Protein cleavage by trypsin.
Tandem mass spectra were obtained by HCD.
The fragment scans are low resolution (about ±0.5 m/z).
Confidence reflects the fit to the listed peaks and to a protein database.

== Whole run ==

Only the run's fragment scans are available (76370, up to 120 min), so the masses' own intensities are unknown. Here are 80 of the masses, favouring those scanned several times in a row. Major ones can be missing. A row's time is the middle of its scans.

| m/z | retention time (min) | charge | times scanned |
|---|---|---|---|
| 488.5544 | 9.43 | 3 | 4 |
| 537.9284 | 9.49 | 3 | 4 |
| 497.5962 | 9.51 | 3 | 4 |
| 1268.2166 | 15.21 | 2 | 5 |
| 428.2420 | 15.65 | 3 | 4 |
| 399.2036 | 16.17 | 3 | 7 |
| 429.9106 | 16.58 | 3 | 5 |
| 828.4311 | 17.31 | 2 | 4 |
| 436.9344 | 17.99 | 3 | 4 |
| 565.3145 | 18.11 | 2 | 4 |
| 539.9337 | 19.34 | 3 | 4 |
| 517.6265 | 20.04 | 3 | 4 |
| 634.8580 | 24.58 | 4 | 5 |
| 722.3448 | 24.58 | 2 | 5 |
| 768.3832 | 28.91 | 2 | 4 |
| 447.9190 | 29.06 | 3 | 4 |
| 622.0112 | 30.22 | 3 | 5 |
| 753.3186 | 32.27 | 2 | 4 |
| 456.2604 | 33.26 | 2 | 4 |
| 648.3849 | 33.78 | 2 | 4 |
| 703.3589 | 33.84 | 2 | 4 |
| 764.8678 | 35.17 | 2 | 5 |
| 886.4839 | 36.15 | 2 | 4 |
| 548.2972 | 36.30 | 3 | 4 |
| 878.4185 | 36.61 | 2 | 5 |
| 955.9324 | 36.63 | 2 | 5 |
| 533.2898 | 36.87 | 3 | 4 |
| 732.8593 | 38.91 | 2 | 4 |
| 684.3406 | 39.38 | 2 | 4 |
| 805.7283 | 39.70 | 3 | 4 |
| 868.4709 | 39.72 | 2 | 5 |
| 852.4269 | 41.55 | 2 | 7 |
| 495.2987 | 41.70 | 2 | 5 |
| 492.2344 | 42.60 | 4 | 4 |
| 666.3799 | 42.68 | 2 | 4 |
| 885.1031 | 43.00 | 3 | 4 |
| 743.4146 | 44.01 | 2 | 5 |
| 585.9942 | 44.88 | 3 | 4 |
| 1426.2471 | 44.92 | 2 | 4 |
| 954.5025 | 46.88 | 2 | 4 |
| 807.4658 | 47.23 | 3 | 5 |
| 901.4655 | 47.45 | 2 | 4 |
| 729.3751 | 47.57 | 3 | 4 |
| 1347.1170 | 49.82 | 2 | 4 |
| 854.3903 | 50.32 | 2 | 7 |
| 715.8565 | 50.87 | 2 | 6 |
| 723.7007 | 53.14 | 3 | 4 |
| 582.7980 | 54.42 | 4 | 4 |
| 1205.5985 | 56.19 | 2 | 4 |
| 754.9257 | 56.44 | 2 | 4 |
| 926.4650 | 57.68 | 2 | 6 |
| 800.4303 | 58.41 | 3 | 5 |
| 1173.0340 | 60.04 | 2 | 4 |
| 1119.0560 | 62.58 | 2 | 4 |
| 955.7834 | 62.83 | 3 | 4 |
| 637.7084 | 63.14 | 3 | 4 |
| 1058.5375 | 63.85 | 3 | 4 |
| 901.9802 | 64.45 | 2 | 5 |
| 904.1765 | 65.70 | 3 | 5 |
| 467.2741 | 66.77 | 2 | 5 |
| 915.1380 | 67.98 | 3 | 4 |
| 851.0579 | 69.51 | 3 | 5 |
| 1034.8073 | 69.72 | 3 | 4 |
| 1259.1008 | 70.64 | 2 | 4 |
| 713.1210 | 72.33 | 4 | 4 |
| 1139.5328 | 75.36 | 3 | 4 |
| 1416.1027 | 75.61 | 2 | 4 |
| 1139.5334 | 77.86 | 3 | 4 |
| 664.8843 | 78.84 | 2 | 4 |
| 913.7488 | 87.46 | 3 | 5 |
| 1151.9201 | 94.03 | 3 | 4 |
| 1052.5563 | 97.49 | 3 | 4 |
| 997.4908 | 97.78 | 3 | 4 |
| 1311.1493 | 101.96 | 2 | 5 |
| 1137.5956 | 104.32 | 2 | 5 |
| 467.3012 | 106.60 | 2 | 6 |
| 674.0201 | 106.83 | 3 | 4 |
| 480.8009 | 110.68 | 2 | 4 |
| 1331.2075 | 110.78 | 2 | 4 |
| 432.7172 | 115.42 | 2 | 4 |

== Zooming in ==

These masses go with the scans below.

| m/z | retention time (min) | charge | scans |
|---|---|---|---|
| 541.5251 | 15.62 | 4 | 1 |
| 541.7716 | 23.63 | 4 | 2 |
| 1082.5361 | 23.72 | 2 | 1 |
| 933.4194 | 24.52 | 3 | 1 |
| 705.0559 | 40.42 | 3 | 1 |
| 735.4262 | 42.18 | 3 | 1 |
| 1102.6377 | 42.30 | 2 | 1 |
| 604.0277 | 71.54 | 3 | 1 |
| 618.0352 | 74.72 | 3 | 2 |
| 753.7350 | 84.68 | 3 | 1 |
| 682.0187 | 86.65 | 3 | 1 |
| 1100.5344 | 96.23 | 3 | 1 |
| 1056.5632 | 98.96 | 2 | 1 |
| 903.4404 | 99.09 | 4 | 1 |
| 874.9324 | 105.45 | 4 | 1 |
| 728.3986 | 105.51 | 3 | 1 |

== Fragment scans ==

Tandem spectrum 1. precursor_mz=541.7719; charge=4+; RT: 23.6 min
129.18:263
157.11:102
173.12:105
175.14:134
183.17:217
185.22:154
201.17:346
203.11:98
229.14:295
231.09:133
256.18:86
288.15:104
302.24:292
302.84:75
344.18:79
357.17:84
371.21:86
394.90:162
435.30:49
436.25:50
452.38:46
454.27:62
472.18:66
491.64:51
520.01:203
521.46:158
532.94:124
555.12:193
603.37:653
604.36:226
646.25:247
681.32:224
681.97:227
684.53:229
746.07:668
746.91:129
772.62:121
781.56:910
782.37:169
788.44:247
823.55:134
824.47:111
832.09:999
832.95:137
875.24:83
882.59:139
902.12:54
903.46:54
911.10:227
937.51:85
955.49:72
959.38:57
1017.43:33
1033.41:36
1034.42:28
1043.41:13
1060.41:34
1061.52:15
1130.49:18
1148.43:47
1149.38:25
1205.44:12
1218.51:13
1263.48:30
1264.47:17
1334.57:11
Ranked matches:
1. LDDGTTAESTRNN(deam)GKPALFR [near certain]
Peak identities: 157.11 (y1-H2O); 175.14 (y1); 201.17 (a2); 229.14 (b2); 302.24 (y5 2+ or b6 2+); 344.18 (b3); 394.90 (y7 2+); 435.30 (y3); 452.38 (y8 2+); 521.46 (y14 3+ or b15 3+); 555.12 (y15 3+); 603.37 (y5); 604.36 (y5 iso1); 646.25 (y18 3+ or a7); 681.32 (y12 2+); 684.53 (y19 3+); 746.07 (y13 2+); 772.62 (y14-H2O 2+ or b15-H2O 2+); 781.56 (y14 2+ or b15 2+); 788.44 (y7); 832.09 (y15 2+); 882.59 (y16 2+); 902.12 (y17-H2O 2+); 903.46 (y8); 911.10 (y17 2+)

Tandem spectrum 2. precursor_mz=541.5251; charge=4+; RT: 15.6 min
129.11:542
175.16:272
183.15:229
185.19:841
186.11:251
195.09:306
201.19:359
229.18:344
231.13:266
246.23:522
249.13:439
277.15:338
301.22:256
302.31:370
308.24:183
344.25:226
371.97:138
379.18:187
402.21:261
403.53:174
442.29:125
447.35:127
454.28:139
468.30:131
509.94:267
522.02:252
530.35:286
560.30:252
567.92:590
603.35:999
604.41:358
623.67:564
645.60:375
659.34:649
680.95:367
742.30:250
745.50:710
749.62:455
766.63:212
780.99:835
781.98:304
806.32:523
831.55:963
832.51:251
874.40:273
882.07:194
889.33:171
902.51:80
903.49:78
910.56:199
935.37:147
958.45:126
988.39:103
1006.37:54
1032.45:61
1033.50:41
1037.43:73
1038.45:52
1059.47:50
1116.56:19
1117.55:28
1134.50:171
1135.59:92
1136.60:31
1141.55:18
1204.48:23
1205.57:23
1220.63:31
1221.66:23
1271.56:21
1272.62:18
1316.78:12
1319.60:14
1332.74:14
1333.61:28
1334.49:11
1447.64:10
Compared with scan 1, this peptide measures about 0.99 Da lighter. The peaks in common include that scan's b2, b3, y1 and y12 2+.
Ranked matches:
1. LDDGTTAESTRNNGKPALFR [near certain]
Peak identities: 175.16 (y1); 201.19 (a2); 229.18 (b2); 302.31 (y5 2+ or b6 2+); 344.25 (b3); 402.21 (b8 2+); 603.35 (y5 or b6); 680.95 (y12 2+); 745.50 (y13 2+); 780.99 (y14 2+ or b15 2+); 831.55 (y15 2+); 882.07 (y16 2+); 902.51 (y8); 910.56 (y17 2+)

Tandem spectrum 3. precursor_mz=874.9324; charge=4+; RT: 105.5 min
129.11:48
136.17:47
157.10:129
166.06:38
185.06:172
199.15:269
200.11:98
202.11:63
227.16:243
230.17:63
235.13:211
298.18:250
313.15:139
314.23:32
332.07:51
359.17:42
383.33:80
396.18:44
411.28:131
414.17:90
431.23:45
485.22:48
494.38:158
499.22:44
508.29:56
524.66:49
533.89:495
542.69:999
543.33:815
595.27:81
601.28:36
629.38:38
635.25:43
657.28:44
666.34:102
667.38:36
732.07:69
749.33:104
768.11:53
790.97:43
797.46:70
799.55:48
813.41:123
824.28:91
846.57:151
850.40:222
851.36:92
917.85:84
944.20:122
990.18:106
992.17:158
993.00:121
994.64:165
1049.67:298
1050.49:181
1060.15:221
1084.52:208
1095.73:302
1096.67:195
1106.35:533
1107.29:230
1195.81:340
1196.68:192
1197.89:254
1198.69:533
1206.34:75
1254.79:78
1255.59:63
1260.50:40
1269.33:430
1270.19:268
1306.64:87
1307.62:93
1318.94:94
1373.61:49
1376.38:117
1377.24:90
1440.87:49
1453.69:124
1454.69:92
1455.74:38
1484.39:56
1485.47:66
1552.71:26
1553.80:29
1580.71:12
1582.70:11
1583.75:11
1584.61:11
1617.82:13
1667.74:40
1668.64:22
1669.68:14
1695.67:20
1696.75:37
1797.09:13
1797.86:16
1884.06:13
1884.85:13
Ranked matches:
1. LAQTNSEDVFSLAMTAFAREIDPHTNYLSPR at M+2 [very likely]
2. LAQTN(deam)SEDVFSLAMTAFAREIDPHTNYLSPR at M+1 [long shot]
Peak identities for the leading candidate: 136.17 (Y immonium); 157.10 (a2 or y1-H2O); 185.06 (b2); 313.15 (b3); 359.17 (y3); 396.18 (b4-H2O); 414.17 (b4); 494.38 (y8 2+); 542.69 (y9 2+); 635.25 (y5); 749.33 (y6); 797.46 (y21 3+); 799.55 (y13 2+); 846.57 (y22 3+); 850.40 (y7); 851.36 (y7 iso1); 917.85 (y24 3+); 944.20 (y16 2+); 990.18 (y26 3+); 994.64 (y17 2+); 1060.15 (y18 2+); 1084.52 (y9); 1095.73 (y19 2+); 1195.81 (y21 2+); 1206.34 (b22 2+); 1254.79 (b23 2+); 1269.33 (y22 2+); 1318.94 (y23 2+); 1373.61 (b25 2+); 1376.38 (y24 2+); 1440.87 (y25 2+); 1484.39 (y26 2+)

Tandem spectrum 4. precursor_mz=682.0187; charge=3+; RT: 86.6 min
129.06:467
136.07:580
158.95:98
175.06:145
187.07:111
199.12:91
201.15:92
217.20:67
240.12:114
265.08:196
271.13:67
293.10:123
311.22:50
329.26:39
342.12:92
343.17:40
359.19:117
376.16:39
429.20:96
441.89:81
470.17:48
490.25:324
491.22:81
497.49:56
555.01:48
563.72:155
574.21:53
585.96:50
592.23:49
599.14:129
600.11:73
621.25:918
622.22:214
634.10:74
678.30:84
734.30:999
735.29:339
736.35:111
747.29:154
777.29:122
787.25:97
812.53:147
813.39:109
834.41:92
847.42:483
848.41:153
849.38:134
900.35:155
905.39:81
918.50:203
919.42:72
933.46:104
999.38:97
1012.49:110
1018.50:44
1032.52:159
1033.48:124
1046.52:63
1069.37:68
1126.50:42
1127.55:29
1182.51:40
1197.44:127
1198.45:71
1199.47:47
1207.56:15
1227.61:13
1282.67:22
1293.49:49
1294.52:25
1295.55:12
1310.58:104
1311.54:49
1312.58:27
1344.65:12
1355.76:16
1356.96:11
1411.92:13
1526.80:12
Ranked matches:
1. YEKPPFSYNALIMMAIR [near certain]
Peak identities: 136.07 (Y immonium); 175.06 (y1); 265.08 (a2); 271.13 (y2-NH3); 293.10 (b2); 311.22 (y5 2+); 342.12 (y3-NH3); 359.19 (y3); 490.25 (y4); 491.22 (y4 iso1); 563.72 (b9 2+); 599.14 (b10 2+); 621.25 (y5); 622.22 (y5 iso1); 734.30 (y6); 735.29 (y6 iso1); 812.53 (y14 2+); 834.41 (b14-H2O 2+); 847.42 (y7); 848.41 (y7 iso1); 918.50 (y8); 919.42 (y8 iso1); 1012.49 (b8); 1032.52 (y9); 1033.48 (y9 iso1); 1126.50 (b9); 1127.55 (b9 iso1); 1197.44 (b10); 1198.45 (b10 iso1); 1282.67 (y11); 1293.49 (b11-NH3); 1294.52 (b11-NH3 iso1); 1310.58 (b11); 1311.54 (b11 iso1); 1526.80 (y13)

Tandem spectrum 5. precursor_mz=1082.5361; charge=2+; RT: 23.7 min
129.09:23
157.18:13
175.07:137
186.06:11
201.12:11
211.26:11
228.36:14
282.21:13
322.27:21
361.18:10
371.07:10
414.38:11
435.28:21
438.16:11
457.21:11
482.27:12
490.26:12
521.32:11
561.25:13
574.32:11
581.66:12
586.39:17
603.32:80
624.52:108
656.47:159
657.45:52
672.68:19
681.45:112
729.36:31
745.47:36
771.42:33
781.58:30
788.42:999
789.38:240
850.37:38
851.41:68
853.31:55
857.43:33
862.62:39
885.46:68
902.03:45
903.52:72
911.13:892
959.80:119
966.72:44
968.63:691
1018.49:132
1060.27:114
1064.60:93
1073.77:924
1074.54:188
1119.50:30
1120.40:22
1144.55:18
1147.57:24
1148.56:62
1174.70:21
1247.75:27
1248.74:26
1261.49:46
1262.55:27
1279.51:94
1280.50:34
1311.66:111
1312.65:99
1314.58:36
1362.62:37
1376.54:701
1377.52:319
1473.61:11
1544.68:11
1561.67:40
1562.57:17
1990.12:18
Same neutral mass as scan 1, in a different charge state and at about the same time. The peaks in common include that scan's y1, y3, y7, y8, y12 2+ and y17 2+.
Ranked matches:
1. LDDGTTAESTRNN(deam)GKPALFR [very likely]
Peak identities: 175.07 (y1); 201.12 (a2); 322.27 (y2); 435.28 (y3); 603.32 (y5 or b6); 681.45 (y12 2+); 771.42 (y7-NH3); 788.42 (y7); 789.38 (y7 iso1); 885.46 (y8-H2O); 902.03 (y17-H2O 2+); 903.52 (y8); 911.13 (y17 2+); 968.63 (y18 2+); 1073.77 (parent-H2O 2+); 1119.50 (a11); 1147.57 (b11); 1261.49 (b12); 1262.55 (b12 iso1); 1376.54 (b13); 1377.52 (b13 iso1)

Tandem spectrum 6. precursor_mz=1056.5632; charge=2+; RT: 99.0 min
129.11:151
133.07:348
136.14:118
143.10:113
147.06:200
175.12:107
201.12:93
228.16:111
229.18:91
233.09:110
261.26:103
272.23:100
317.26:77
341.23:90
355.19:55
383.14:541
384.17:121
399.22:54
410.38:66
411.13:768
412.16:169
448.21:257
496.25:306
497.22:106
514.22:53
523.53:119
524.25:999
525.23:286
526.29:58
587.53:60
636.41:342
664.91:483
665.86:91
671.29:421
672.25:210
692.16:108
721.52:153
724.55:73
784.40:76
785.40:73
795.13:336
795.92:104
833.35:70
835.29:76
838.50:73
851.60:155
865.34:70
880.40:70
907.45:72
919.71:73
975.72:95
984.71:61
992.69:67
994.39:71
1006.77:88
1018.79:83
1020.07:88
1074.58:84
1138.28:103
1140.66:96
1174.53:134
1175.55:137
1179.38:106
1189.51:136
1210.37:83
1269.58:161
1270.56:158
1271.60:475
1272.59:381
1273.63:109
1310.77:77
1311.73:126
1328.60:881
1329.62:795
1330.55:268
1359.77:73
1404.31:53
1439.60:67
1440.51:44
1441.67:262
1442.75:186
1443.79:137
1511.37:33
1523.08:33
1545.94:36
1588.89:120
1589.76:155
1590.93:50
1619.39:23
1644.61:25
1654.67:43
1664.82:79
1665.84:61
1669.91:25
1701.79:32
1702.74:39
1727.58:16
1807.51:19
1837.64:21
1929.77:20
Ranked matches:
1. (pyro)-QEGIIFIGPPSSAIRDMGIK [very likely]
Peak identities: 129.11 (y1-H2O); 147.06 (y1); 317.26 (y3); 383.14 (a4); 411.13 (b4); 412.16 (b4 iso1); 448.21 (y4); 496.25 (a5); 524.25 (b5); 525.23 (b5 iso1); 636.41 (y12 2+); 664.91 (y13 2+); 671.29 (b6); 672.25 (b6 iso1); 721.52 (y14 2+); 784.40 (b7); 795.13 (y15 2+); 851.60 (y16 2+); 1174.53 (y11); 1271.60 (y12); 1272.59 (y12 iso1); 1310.77 (y13-H2O); 1328.60 (y13); 1329.62 (y13 iso1); 1441.67 (y14); 1442.75 (y14 iso1); 1588.89 (y15); 1664.82 (b16); 1665.84 (b16 iso1); 1701.79 (y16); 1702.74 (y16 iso1)

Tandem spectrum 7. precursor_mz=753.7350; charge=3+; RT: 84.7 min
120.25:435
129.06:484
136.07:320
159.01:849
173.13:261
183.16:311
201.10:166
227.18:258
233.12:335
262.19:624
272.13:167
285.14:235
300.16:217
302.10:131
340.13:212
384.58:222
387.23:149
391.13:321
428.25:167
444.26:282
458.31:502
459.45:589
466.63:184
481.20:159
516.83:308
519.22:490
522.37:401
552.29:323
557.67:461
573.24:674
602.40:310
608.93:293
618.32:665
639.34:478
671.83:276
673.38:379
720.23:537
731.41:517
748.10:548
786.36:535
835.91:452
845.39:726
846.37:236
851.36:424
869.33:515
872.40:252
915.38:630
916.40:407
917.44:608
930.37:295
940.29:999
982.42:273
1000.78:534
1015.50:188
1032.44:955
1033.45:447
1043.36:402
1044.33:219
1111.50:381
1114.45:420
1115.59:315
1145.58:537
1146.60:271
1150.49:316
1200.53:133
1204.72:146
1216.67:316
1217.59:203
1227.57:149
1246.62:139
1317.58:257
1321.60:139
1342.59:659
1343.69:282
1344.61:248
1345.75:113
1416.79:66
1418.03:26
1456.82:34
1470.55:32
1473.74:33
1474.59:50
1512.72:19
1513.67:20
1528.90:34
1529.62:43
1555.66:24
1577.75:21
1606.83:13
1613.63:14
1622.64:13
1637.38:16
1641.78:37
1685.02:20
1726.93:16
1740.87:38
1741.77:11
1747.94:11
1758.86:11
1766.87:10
Ranked matches:
1. RQPVASFEQALDWLVKESR [near certain]
Peak identities: 129.06 (a1); 159.01 (W immonium); 262.19 (y2); 285.14 (b2); 391.13 (y3); 458.31 (b8 2+); 459.45 (y7 2+); 481.20 (b4); 516.83 (y8 2+); 519.22 (y4); 522.37 (b9 2+); 552.29 (b5); 557.67 (b10 2+); 573.24 (y9 2+); 608.93 (y10 2+); 618.32 (y5); 639.34 (b6); 671.83 (b12 2+); 731.41 (y6); 786.36 (b7); 915.38 (b8); 916.40 (b8 iso1); 917.44 (y7); 930.37 (y16-H2O 2+); 1015.50 (y8-NH3); 1032.44 (y8); 1033.45 (y8 iso1); 1043.36 (b18 2+ or b9); 1114.45 (b10); 1115.59 (b10 iso1); 1145.58 (y9); 1146.60 (y9 iso1); 1216.67 (y10); 1217.59 (y10 iso1); 1227.57 (b11); 1342.59 (b12); 1343.69 (b12 iso1); 1456.82 (y12-NH3); 1473.74 (y12); 1641.78 (b14); 1740.87 (b15); 1741.77 (b15 iso1)

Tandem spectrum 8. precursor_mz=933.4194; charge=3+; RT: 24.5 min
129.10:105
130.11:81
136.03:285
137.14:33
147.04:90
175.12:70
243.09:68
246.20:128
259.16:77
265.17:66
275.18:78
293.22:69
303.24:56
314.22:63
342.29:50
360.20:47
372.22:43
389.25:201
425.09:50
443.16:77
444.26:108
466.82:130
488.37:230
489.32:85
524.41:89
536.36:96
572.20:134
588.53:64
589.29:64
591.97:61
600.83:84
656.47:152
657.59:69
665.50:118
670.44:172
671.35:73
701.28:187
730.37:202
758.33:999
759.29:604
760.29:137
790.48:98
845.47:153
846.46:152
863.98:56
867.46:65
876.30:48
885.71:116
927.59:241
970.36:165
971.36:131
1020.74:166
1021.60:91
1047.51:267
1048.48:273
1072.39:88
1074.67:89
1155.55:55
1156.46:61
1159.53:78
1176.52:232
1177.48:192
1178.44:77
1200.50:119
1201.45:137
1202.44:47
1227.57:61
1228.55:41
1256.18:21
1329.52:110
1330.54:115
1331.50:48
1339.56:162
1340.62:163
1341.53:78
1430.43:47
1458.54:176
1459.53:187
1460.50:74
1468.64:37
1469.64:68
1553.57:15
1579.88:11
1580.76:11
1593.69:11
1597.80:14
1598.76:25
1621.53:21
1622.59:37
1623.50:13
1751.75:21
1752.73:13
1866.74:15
Ranked matches:
1. ASERWQ(deam)PDTEEEYEDSSGNVVNKK [very likely]
Peak identities: 129.10 (y1-H2O); 136.03 (Y immonium); 147.04 (y1); 275.18 (y2); 372.22 (y3-NH3); 389.25 (y3); 444.26 (b4); 466.82 (y9 2+); 488.37 (y4); 489.32 (y4 iso1); 524.41 (y10 2+); 670.44 (y12 2+); 701.28 (y6); 730.37 (b12 2+); 758.33 (y7); 790.48 (y14-H2O 2+); 845.47 (y8); 863.98 (y15 2+); 867.46 (b14-H2O 2+); 876.30 (b14 2+); 927.59 (parent-H2O 3+); 1020.74 (y18 2+ or b17 2+); 1047.51 (y10); 1072.39 (b9); 1156.46 (b20 2+); 1159.53 (y11-NH3); 1176.52 (y11); 1177.48 (y11 iso1); 1201.45 (b10); 1202.44 (b10 iso1); 1256.18 (y21 2+); 1330.54 (b11); 1331.50 (b11 iso1); 1339.56 (y12); 1340.62 (y12 iso1); 1459.53 (b12); 1460.50 (b12 iso1); 1468.64 (y13); 1597.80 (y14); 1622.59 (b13); 1623.50 (b13 iso1); 1751.75 (b14); 1752.73 (b14 iso1); 1866.74 (b15)

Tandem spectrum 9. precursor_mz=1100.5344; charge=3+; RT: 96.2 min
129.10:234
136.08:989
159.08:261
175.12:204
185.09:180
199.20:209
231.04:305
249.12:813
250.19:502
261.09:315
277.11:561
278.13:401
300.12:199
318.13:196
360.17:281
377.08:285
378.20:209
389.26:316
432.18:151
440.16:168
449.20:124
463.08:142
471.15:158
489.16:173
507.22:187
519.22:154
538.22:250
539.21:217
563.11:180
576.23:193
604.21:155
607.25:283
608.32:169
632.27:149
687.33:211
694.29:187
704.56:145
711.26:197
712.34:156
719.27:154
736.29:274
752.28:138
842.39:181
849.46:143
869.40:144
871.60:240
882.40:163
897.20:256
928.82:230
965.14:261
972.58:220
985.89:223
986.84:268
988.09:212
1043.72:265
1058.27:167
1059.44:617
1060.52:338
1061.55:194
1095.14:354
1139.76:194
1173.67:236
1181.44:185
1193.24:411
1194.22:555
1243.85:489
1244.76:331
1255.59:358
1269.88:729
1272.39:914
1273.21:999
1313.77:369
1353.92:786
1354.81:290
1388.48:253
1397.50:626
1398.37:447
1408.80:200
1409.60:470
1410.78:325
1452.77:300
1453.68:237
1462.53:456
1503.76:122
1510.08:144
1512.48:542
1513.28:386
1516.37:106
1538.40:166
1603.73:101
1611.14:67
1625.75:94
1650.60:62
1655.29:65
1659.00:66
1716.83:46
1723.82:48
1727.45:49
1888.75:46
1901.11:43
Ranked matches:
1. YLTESYGTGQDIDDRIVEANPLLEAFGNAK [very likely]
Peak identities: 129.10 (y1-H2O); 136.08 (Y immonium); 249.12 (a2); 277.11 (b2); 360.17 (b3-H2O); 389.26 (y4); 489.16 (b4-H2O); 507.22 (b4); 519.22 (y5-NH3); 576.23 (b5-H2O); 607.25 (y6); 687.33 (y13 2+); 719.27 (y7-NH3); 736.29 (y7); 849.46 (y8); 871.60 (y16 2+); 928.82 (y17 2+); 972.58 (b9); 986.84 (y18 2+); 1059.44 (y10); 1060.52 (y10 iso1); 1173.67 (y11); 1193.24 (y22 2+); 1243.85 (y23 2+); 1272.39 (y24 2+); 1353.92 (y25 2+); 1397.50 (y26 2+); 1512.48 (y28 2+); 1723.82 (y16-H2O)

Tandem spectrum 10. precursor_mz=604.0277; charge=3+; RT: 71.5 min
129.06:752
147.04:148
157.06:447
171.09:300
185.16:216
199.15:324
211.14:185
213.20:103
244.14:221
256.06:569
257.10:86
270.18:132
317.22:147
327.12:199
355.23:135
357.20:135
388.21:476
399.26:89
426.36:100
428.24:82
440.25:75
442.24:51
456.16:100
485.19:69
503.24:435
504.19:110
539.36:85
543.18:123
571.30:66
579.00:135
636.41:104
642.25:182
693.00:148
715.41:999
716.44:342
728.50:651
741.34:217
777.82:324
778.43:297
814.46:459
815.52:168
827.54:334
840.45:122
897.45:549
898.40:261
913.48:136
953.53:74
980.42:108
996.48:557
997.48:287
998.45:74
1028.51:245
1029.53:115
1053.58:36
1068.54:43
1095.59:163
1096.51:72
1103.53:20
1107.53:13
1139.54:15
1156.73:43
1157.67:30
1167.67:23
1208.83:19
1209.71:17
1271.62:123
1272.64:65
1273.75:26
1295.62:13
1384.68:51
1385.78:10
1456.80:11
Ranked matches:
1. GVVVAIDKDVVLVDAGLK [near certain]
Peak identities: 129.06 (a2 or y1-H2O); 147.04 (y1); 157.06 (b2); 256.06 (b3); 270.18 (b6 2+); 317.22 (y3); 355.23 (b4); 388.21 (y4); 426.36 (b5); 440.25 (b9-H2O 2+); 485.19 (y5-H2O); 503.24 (y5); 504.19 (y5 iso1); 539.36 (b6 or b11-H2O 2+); 579.00 (y11 2+); 636.41 (y12 2+ or b7-H2O); 693.00 (y13 2+); 715.41 (y7); 716.44 (y7 iso1); 728.50 (y14 2+); 777.82 (y15 2+); 814.46 (y8); 815.52 (y8 iso1); 827.54 (y16 2+); 897.45 (b9); 898.40 (b9 iso1); 913.48 (y9); 996.48 (b10); 997.48 (b10 iso1); 1028.51 (y10); 1029.53 (y10 iso1); 1095.59 (b11); 1096.51 (b11 iso1); 1156.73 (y11); 1157.67 (y11 iso1); 1208.83 (b12); 1209.71 (b12 iso1); 1271.62 (y12); 1272.64 (y12 iso1); 1384.68 (y13); 1385.78 (y13 iso1)

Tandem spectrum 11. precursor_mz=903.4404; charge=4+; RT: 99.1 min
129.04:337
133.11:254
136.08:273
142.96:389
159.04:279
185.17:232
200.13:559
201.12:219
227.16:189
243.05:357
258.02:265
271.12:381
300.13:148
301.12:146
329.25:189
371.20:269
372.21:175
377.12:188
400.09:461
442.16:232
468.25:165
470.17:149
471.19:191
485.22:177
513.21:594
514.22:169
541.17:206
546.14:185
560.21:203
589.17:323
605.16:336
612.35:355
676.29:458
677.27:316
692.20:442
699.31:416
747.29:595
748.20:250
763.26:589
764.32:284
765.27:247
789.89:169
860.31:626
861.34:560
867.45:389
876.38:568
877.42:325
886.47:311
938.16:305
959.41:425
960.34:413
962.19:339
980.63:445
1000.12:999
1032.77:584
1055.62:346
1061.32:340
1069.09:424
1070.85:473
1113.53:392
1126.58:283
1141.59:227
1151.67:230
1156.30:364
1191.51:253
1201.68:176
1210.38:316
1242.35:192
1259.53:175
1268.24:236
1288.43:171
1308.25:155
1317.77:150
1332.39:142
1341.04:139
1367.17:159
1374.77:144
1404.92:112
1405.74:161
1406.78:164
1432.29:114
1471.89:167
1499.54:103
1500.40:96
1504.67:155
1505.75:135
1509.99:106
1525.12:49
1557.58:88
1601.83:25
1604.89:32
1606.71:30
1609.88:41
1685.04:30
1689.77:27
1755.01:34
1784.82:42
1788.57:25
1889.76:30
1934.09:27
Ranked matches:
1. AAGAELVGMEDLADQIKKGEM(ox)N(deam)FDVVIASPDAMR at M+2 [toss-up]
2. AAGAELVGMEDLADQ(deam)IKKGEM(ox)NFDVVIASPDAMR at M+2 [long shot]
3. AAGAELVGM(ox)EDLADQIKKGEMNFDVVIASPDAMR at M+3 [long shot]
4. AAGAELVGMEDLADQIKKGEM(ox)NFDVVIASPDAMR at M+3 [long shot]
Peak identities for the leading candidate: 136.08 (b4 2+); 142.96 (b2); 200.13 (b3); 271.12 (b4); 377.12 (y3); 400.09 (b5); 485.22 (a6); 513.21 (b6); 514.22 (b6 iso1); 589.17 (y5); 612.35 (b7); 676.29 (y6); 747.29 (y7); 748.20 (y7 iso1); 860.31 (y8); 959.41 (y9); 1000.12 (y27 3+); 1032.77 (y28 3+); 1070.85 (y29 3+); 1113.53 (y30 3+); 1156.30 (y32 3+); 1191.51 (y21 2+); 1341.04 (y24 2+); 1499.54 (y27 2+)

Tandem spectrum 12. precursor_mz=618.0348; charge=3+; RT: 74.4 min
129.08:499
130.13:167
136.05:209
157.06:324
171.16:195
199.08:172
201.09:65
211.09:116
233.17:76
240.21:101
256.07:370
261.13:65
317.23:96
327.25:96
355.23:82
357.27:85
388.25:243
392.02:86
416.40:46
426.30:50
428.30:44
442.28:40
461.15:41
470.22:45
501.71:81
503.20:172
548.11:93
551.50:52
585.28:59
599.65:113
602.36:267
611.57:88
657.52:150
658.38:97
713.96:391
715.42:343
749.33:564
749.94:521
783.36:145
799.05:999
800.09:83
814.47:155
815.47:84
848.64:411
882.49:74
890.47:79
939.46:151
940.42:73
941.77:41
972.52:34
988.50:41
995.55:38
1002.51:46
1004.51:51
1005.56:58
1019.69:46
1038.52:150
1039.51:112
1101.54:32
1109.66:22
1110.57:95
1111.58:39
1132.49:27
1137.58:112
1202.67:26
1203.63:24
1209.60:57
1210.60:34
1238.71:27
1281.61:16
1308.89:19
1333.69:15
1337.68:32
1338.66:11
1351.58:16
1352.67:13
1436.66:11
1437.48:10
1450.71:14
Ranked matches: no confident match

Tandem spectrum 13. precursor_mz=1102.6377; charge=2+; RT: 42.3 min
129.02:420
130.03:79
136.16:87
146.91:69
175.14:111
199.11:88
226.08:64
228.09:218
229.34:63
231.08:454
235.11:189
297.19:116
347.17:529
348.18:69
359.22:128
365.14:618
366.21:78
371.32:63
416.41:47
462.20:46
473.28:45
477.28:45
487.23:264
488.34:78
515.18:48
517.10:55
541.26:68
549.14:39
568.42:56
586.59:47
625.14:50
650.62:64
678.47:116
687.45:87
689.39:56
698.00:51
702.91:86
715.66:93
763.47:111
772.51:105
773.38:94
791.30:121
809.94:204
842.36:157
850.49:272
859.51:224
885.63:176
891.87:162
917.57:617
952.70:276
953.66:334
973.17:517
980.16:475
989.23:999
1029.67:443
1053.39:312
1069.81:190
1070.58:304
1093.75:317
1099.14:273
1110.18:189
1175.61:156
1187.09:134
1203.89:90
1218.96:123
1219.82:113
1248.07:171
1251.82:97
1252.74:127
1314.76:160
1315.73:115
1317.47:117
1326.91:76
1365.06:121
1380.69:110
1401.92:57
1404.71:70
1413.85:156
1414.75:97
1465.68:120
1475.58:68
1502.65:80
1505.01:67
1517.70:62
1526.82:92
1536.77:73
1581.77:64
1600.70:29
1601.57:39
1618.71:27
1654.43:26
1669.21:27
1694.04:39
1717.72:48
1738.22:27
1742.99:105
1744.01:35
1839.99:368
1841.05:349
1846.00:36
Ranked matches:
1. VKHPSEIVNVGDEITVKVLK [near certain]
Peak identities: 129.02 (y1-H2O); 146.91 (y1); 228.09 (b2); 347.17 (b3-H2O); 359.22 (y3); 365.14 (b3); 366.21 (b3 iso1); 462.20 (b4); 487.23 (y4); 488.34 (y4 iso1); 549.14 (b5); 568.42 (y5-H2O); 586.59 (y5); 678.47 (b6); 687.45 (y6); 702.91 (b13 2+); 763.47 (a7); 791.30 (b7); 809.94 (b15 2+); 859.51 (b16 2+); 973.17 (b18 2+); 980.16 (y18-H2O 2+); 989.23 (y18 2+); 1029.67 (b19 2+); 1053.39 (y19 2+); 1093.75 (parent-H2O 2+); 1314.76 (y12); 1315.73 (y12 iso1); 1404.71 (b13); 1413.85 (y13); 1414.75 (y13 iso1); 1517.70 (b14); 1526.82 (y14); 1600.70 (b15-H2O); 1618.71 (b15); 1717.72 (b16); 1742.99 (y16); 1744.01 (y16 iso1); 1839.99 (y17); 1841.05 (y17 iso1); 1846.00 (b17)

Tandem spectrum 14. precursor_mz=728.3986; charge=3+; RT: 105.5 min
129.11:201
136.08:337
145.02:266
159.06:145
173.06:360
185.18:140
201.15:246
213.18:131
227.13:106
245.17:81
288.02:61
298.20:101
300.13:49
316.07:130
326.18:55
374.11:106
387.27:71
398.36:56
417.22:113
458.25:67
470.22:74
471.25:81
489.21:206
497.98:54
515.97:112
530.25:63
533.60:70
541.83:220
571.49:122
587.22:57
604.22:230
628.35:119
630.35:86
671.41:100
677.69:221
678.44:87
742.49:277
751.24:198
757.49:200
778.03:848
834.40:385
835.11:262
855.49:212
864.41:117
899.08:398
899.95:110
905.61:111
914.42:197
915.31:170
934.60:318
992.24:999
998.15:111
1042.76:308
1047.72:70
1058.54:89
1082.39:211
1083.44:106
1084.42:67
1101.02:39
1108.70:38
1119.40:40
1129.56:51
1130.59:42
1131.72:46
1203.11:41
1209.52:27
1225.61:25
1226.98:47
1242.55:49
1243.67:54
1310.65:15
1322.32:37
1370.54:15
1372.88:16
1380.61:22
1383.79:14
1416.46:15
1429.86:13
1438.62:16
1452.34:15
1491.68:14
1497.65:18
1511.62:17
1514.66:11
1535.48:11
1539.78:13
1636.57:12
Ranked matches:
1. VTDAEIAEVLARWTGIPVSR [near certain]
Peak identities: 159.06 (W immonium); 173.06 (a2); 201.15 (b2); 245.17 (y2-NH3); 288.02 (a3); 298.20 (b3-H2O); 316.07 (b3); 387.27 (b4); 458.25 (y4); 571.49 (y5); 628.35 (y6); 677.69 (y12 2+); 742.49 (y13 2+); 778.03 (y14 2+); 834.40 (y15 2+); 899.08 (y16 2+); 934.60 (y17 2+); 992.24 (y18 2+); 1042.76 (y19 2+)

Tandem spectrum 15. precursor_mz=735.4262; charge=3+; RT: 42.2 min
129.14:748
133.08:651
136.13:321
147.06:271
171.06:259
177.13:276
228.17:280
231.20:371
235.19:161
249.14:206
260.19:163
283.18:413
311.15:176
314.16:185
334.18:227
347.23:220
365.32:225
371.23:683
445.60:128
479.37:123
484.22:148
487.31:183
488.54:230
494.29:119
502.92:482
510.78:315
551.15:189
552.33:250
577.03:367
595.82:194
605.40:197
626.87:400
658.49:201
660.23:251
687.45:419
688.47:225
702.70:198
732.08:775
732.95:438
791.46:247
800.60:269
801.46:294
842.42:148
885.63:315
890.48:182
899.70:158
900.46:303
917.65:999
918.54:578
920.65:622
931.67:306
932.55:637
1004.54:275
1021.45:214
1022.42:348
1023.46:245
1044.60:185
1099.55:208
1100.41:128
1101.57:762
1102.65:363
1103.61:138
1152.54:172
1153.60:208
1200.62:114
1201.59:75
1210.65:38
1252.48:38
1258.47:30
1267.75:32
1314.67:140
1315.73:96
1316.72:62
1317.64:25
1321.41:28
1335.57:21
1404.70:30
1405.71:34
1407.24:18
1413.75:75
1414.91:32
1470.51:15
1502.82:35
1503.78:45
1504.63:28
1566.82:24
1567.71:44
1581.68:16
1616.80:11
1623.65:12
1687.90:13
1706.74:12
The same neutral mass as scan 13, at another charge and at about the same time. The peaks in common include that scan's b3, b7, b13, y1, y4, y6, y12 and y13.
Ranked matches:
1. VKHPSEIVNVGDEITVKVLK [near certain]
Peak identities: 129.14 (y1-H2O); 147.06 (y1); 228.17 (b2); 260.19 (y2); 347.23 (b3-H2O); 365.32 (b3); 445.60 (b8 2+); 487.31 (y4); 502.92 (b9 2+); 551.15 (y10 2+); 552.33 (b10 2+); 687.45 (y6); 688.47 (y6 iso1); 702.70 (b13 2+ or y19 3+); 791.46 (b7); 800.60 (y7); 890.48 (b8); 920.65 (y17 2+); 1004.54 (b9); 1044.60 (y9); 1101.57 (y10); 1102.65 (y10 iso1); 1200.62 (y11); 1201.59 (y11 iso1); 1258.47 (b12-NH3); 1314.67 (y12); 1315.73 (y12 iso1); 1404.70 (b13); 1413.75 (y13); 1414.91 (y13 iso1)

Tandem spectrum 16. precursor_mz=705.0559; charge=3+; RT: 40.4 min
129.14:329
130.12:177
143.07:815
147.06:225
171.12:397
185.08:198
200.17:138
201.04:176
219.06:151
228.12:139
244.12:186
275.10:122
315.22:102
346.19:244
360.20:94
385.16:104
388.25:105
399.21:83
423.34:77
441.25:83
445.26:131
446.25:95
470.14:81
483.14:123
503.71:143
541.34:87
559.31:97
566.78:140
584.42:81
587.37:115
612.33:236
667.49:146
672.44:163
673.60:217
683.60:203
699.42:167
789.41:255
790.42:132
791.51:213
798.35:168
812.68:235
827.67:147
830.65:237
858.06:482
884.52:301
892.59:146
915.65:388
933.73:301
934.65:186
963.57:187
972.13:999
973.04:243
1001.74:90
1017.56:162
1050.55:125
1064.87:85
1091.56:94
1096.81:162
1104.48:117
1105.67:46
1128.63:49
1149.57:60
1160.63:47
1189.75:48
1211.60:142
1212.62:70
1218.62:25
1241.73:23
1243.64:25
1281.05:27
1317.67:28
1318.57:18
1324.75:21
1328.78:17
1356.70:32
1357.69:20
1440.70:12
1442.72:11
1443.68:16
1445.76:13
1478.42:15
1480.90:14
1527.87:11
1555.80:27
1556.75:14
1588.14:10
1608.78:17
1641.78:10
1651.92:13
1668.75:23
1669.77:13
Ranked matches:
1. AVLDLRVNQSDISDAQIKK [near certain]
Peak identities: 129.14 (y1-H2O); 143.07 (a2); 147.06 (y1); 171.12 (b2); 275.10 (y2); 388.25 (y3); 399.21 (b4); 441.25 (b8 2+); 587.37 (y5); 699.42 (parent-H2O 3+); 789.41 (y7); 790.42 (y7 iso1); 858.06 (y15 2+); 884.52 (y8-H2O); 915.65 (y16 2+); 972.13 (y17 2+); 1017.56 (y9); 1104.48 (y10); 1105.67 (y10 iso1); 1211.60 (b11); 1212.62 (b11 iso1); 1324.75 (b12); 1445.76 (y13)

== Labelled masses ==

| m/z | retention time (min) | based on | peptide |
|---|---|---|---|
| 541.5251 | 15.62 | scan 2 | LDDGTTAESTRNNGKPALFR |
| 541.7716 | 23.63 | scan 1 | LDDGTTAESTRNN(deam)GKPALFR |
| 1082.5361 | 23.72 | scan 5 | LDDGTTAESTRNN(deam)GKPALFR |
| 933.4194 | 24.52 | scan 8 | ASERWQ(deam)PDTEEEYEDSSGNVVNKK |
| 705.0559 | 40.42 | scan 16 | AVLDLRVNQSDISDAQIKK |
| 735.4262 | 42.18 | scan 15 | VKHPSEIVNVGDEITVKVLK |
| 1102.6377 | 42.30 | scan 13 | VKHPSEIVNVGDEITVKVLK |
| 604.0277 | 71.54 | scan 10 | GVVVAIDKDVVLVDAGLK |
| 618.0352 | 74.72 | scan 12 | no label |
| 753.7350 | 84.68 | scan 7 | RQPVASFEQALDWLVKESR |
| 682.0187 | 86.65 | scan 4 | YEKPPFSYNALIMMAIR |
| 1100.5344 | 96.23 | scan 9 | YLTESYGTGQDIDDRIVEANPLLEAFGNAK |
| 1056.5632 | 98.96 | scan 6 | (pyro)-QEGIIFIGPPSSAIRDMGIK |
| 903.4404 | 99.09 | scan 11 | AAGAELVGMEDLADQIKKGEM(ox)N(deam)FDVVIASPDAMR at M+2 (modification uncertain) |
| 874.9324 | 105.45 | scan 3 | LAQTNSEDVFSLAMTAFAREIDPHTNYLSPR at M+2 |
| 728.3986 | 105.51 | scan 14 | VTDAEIAEVLARWTGIPVSR |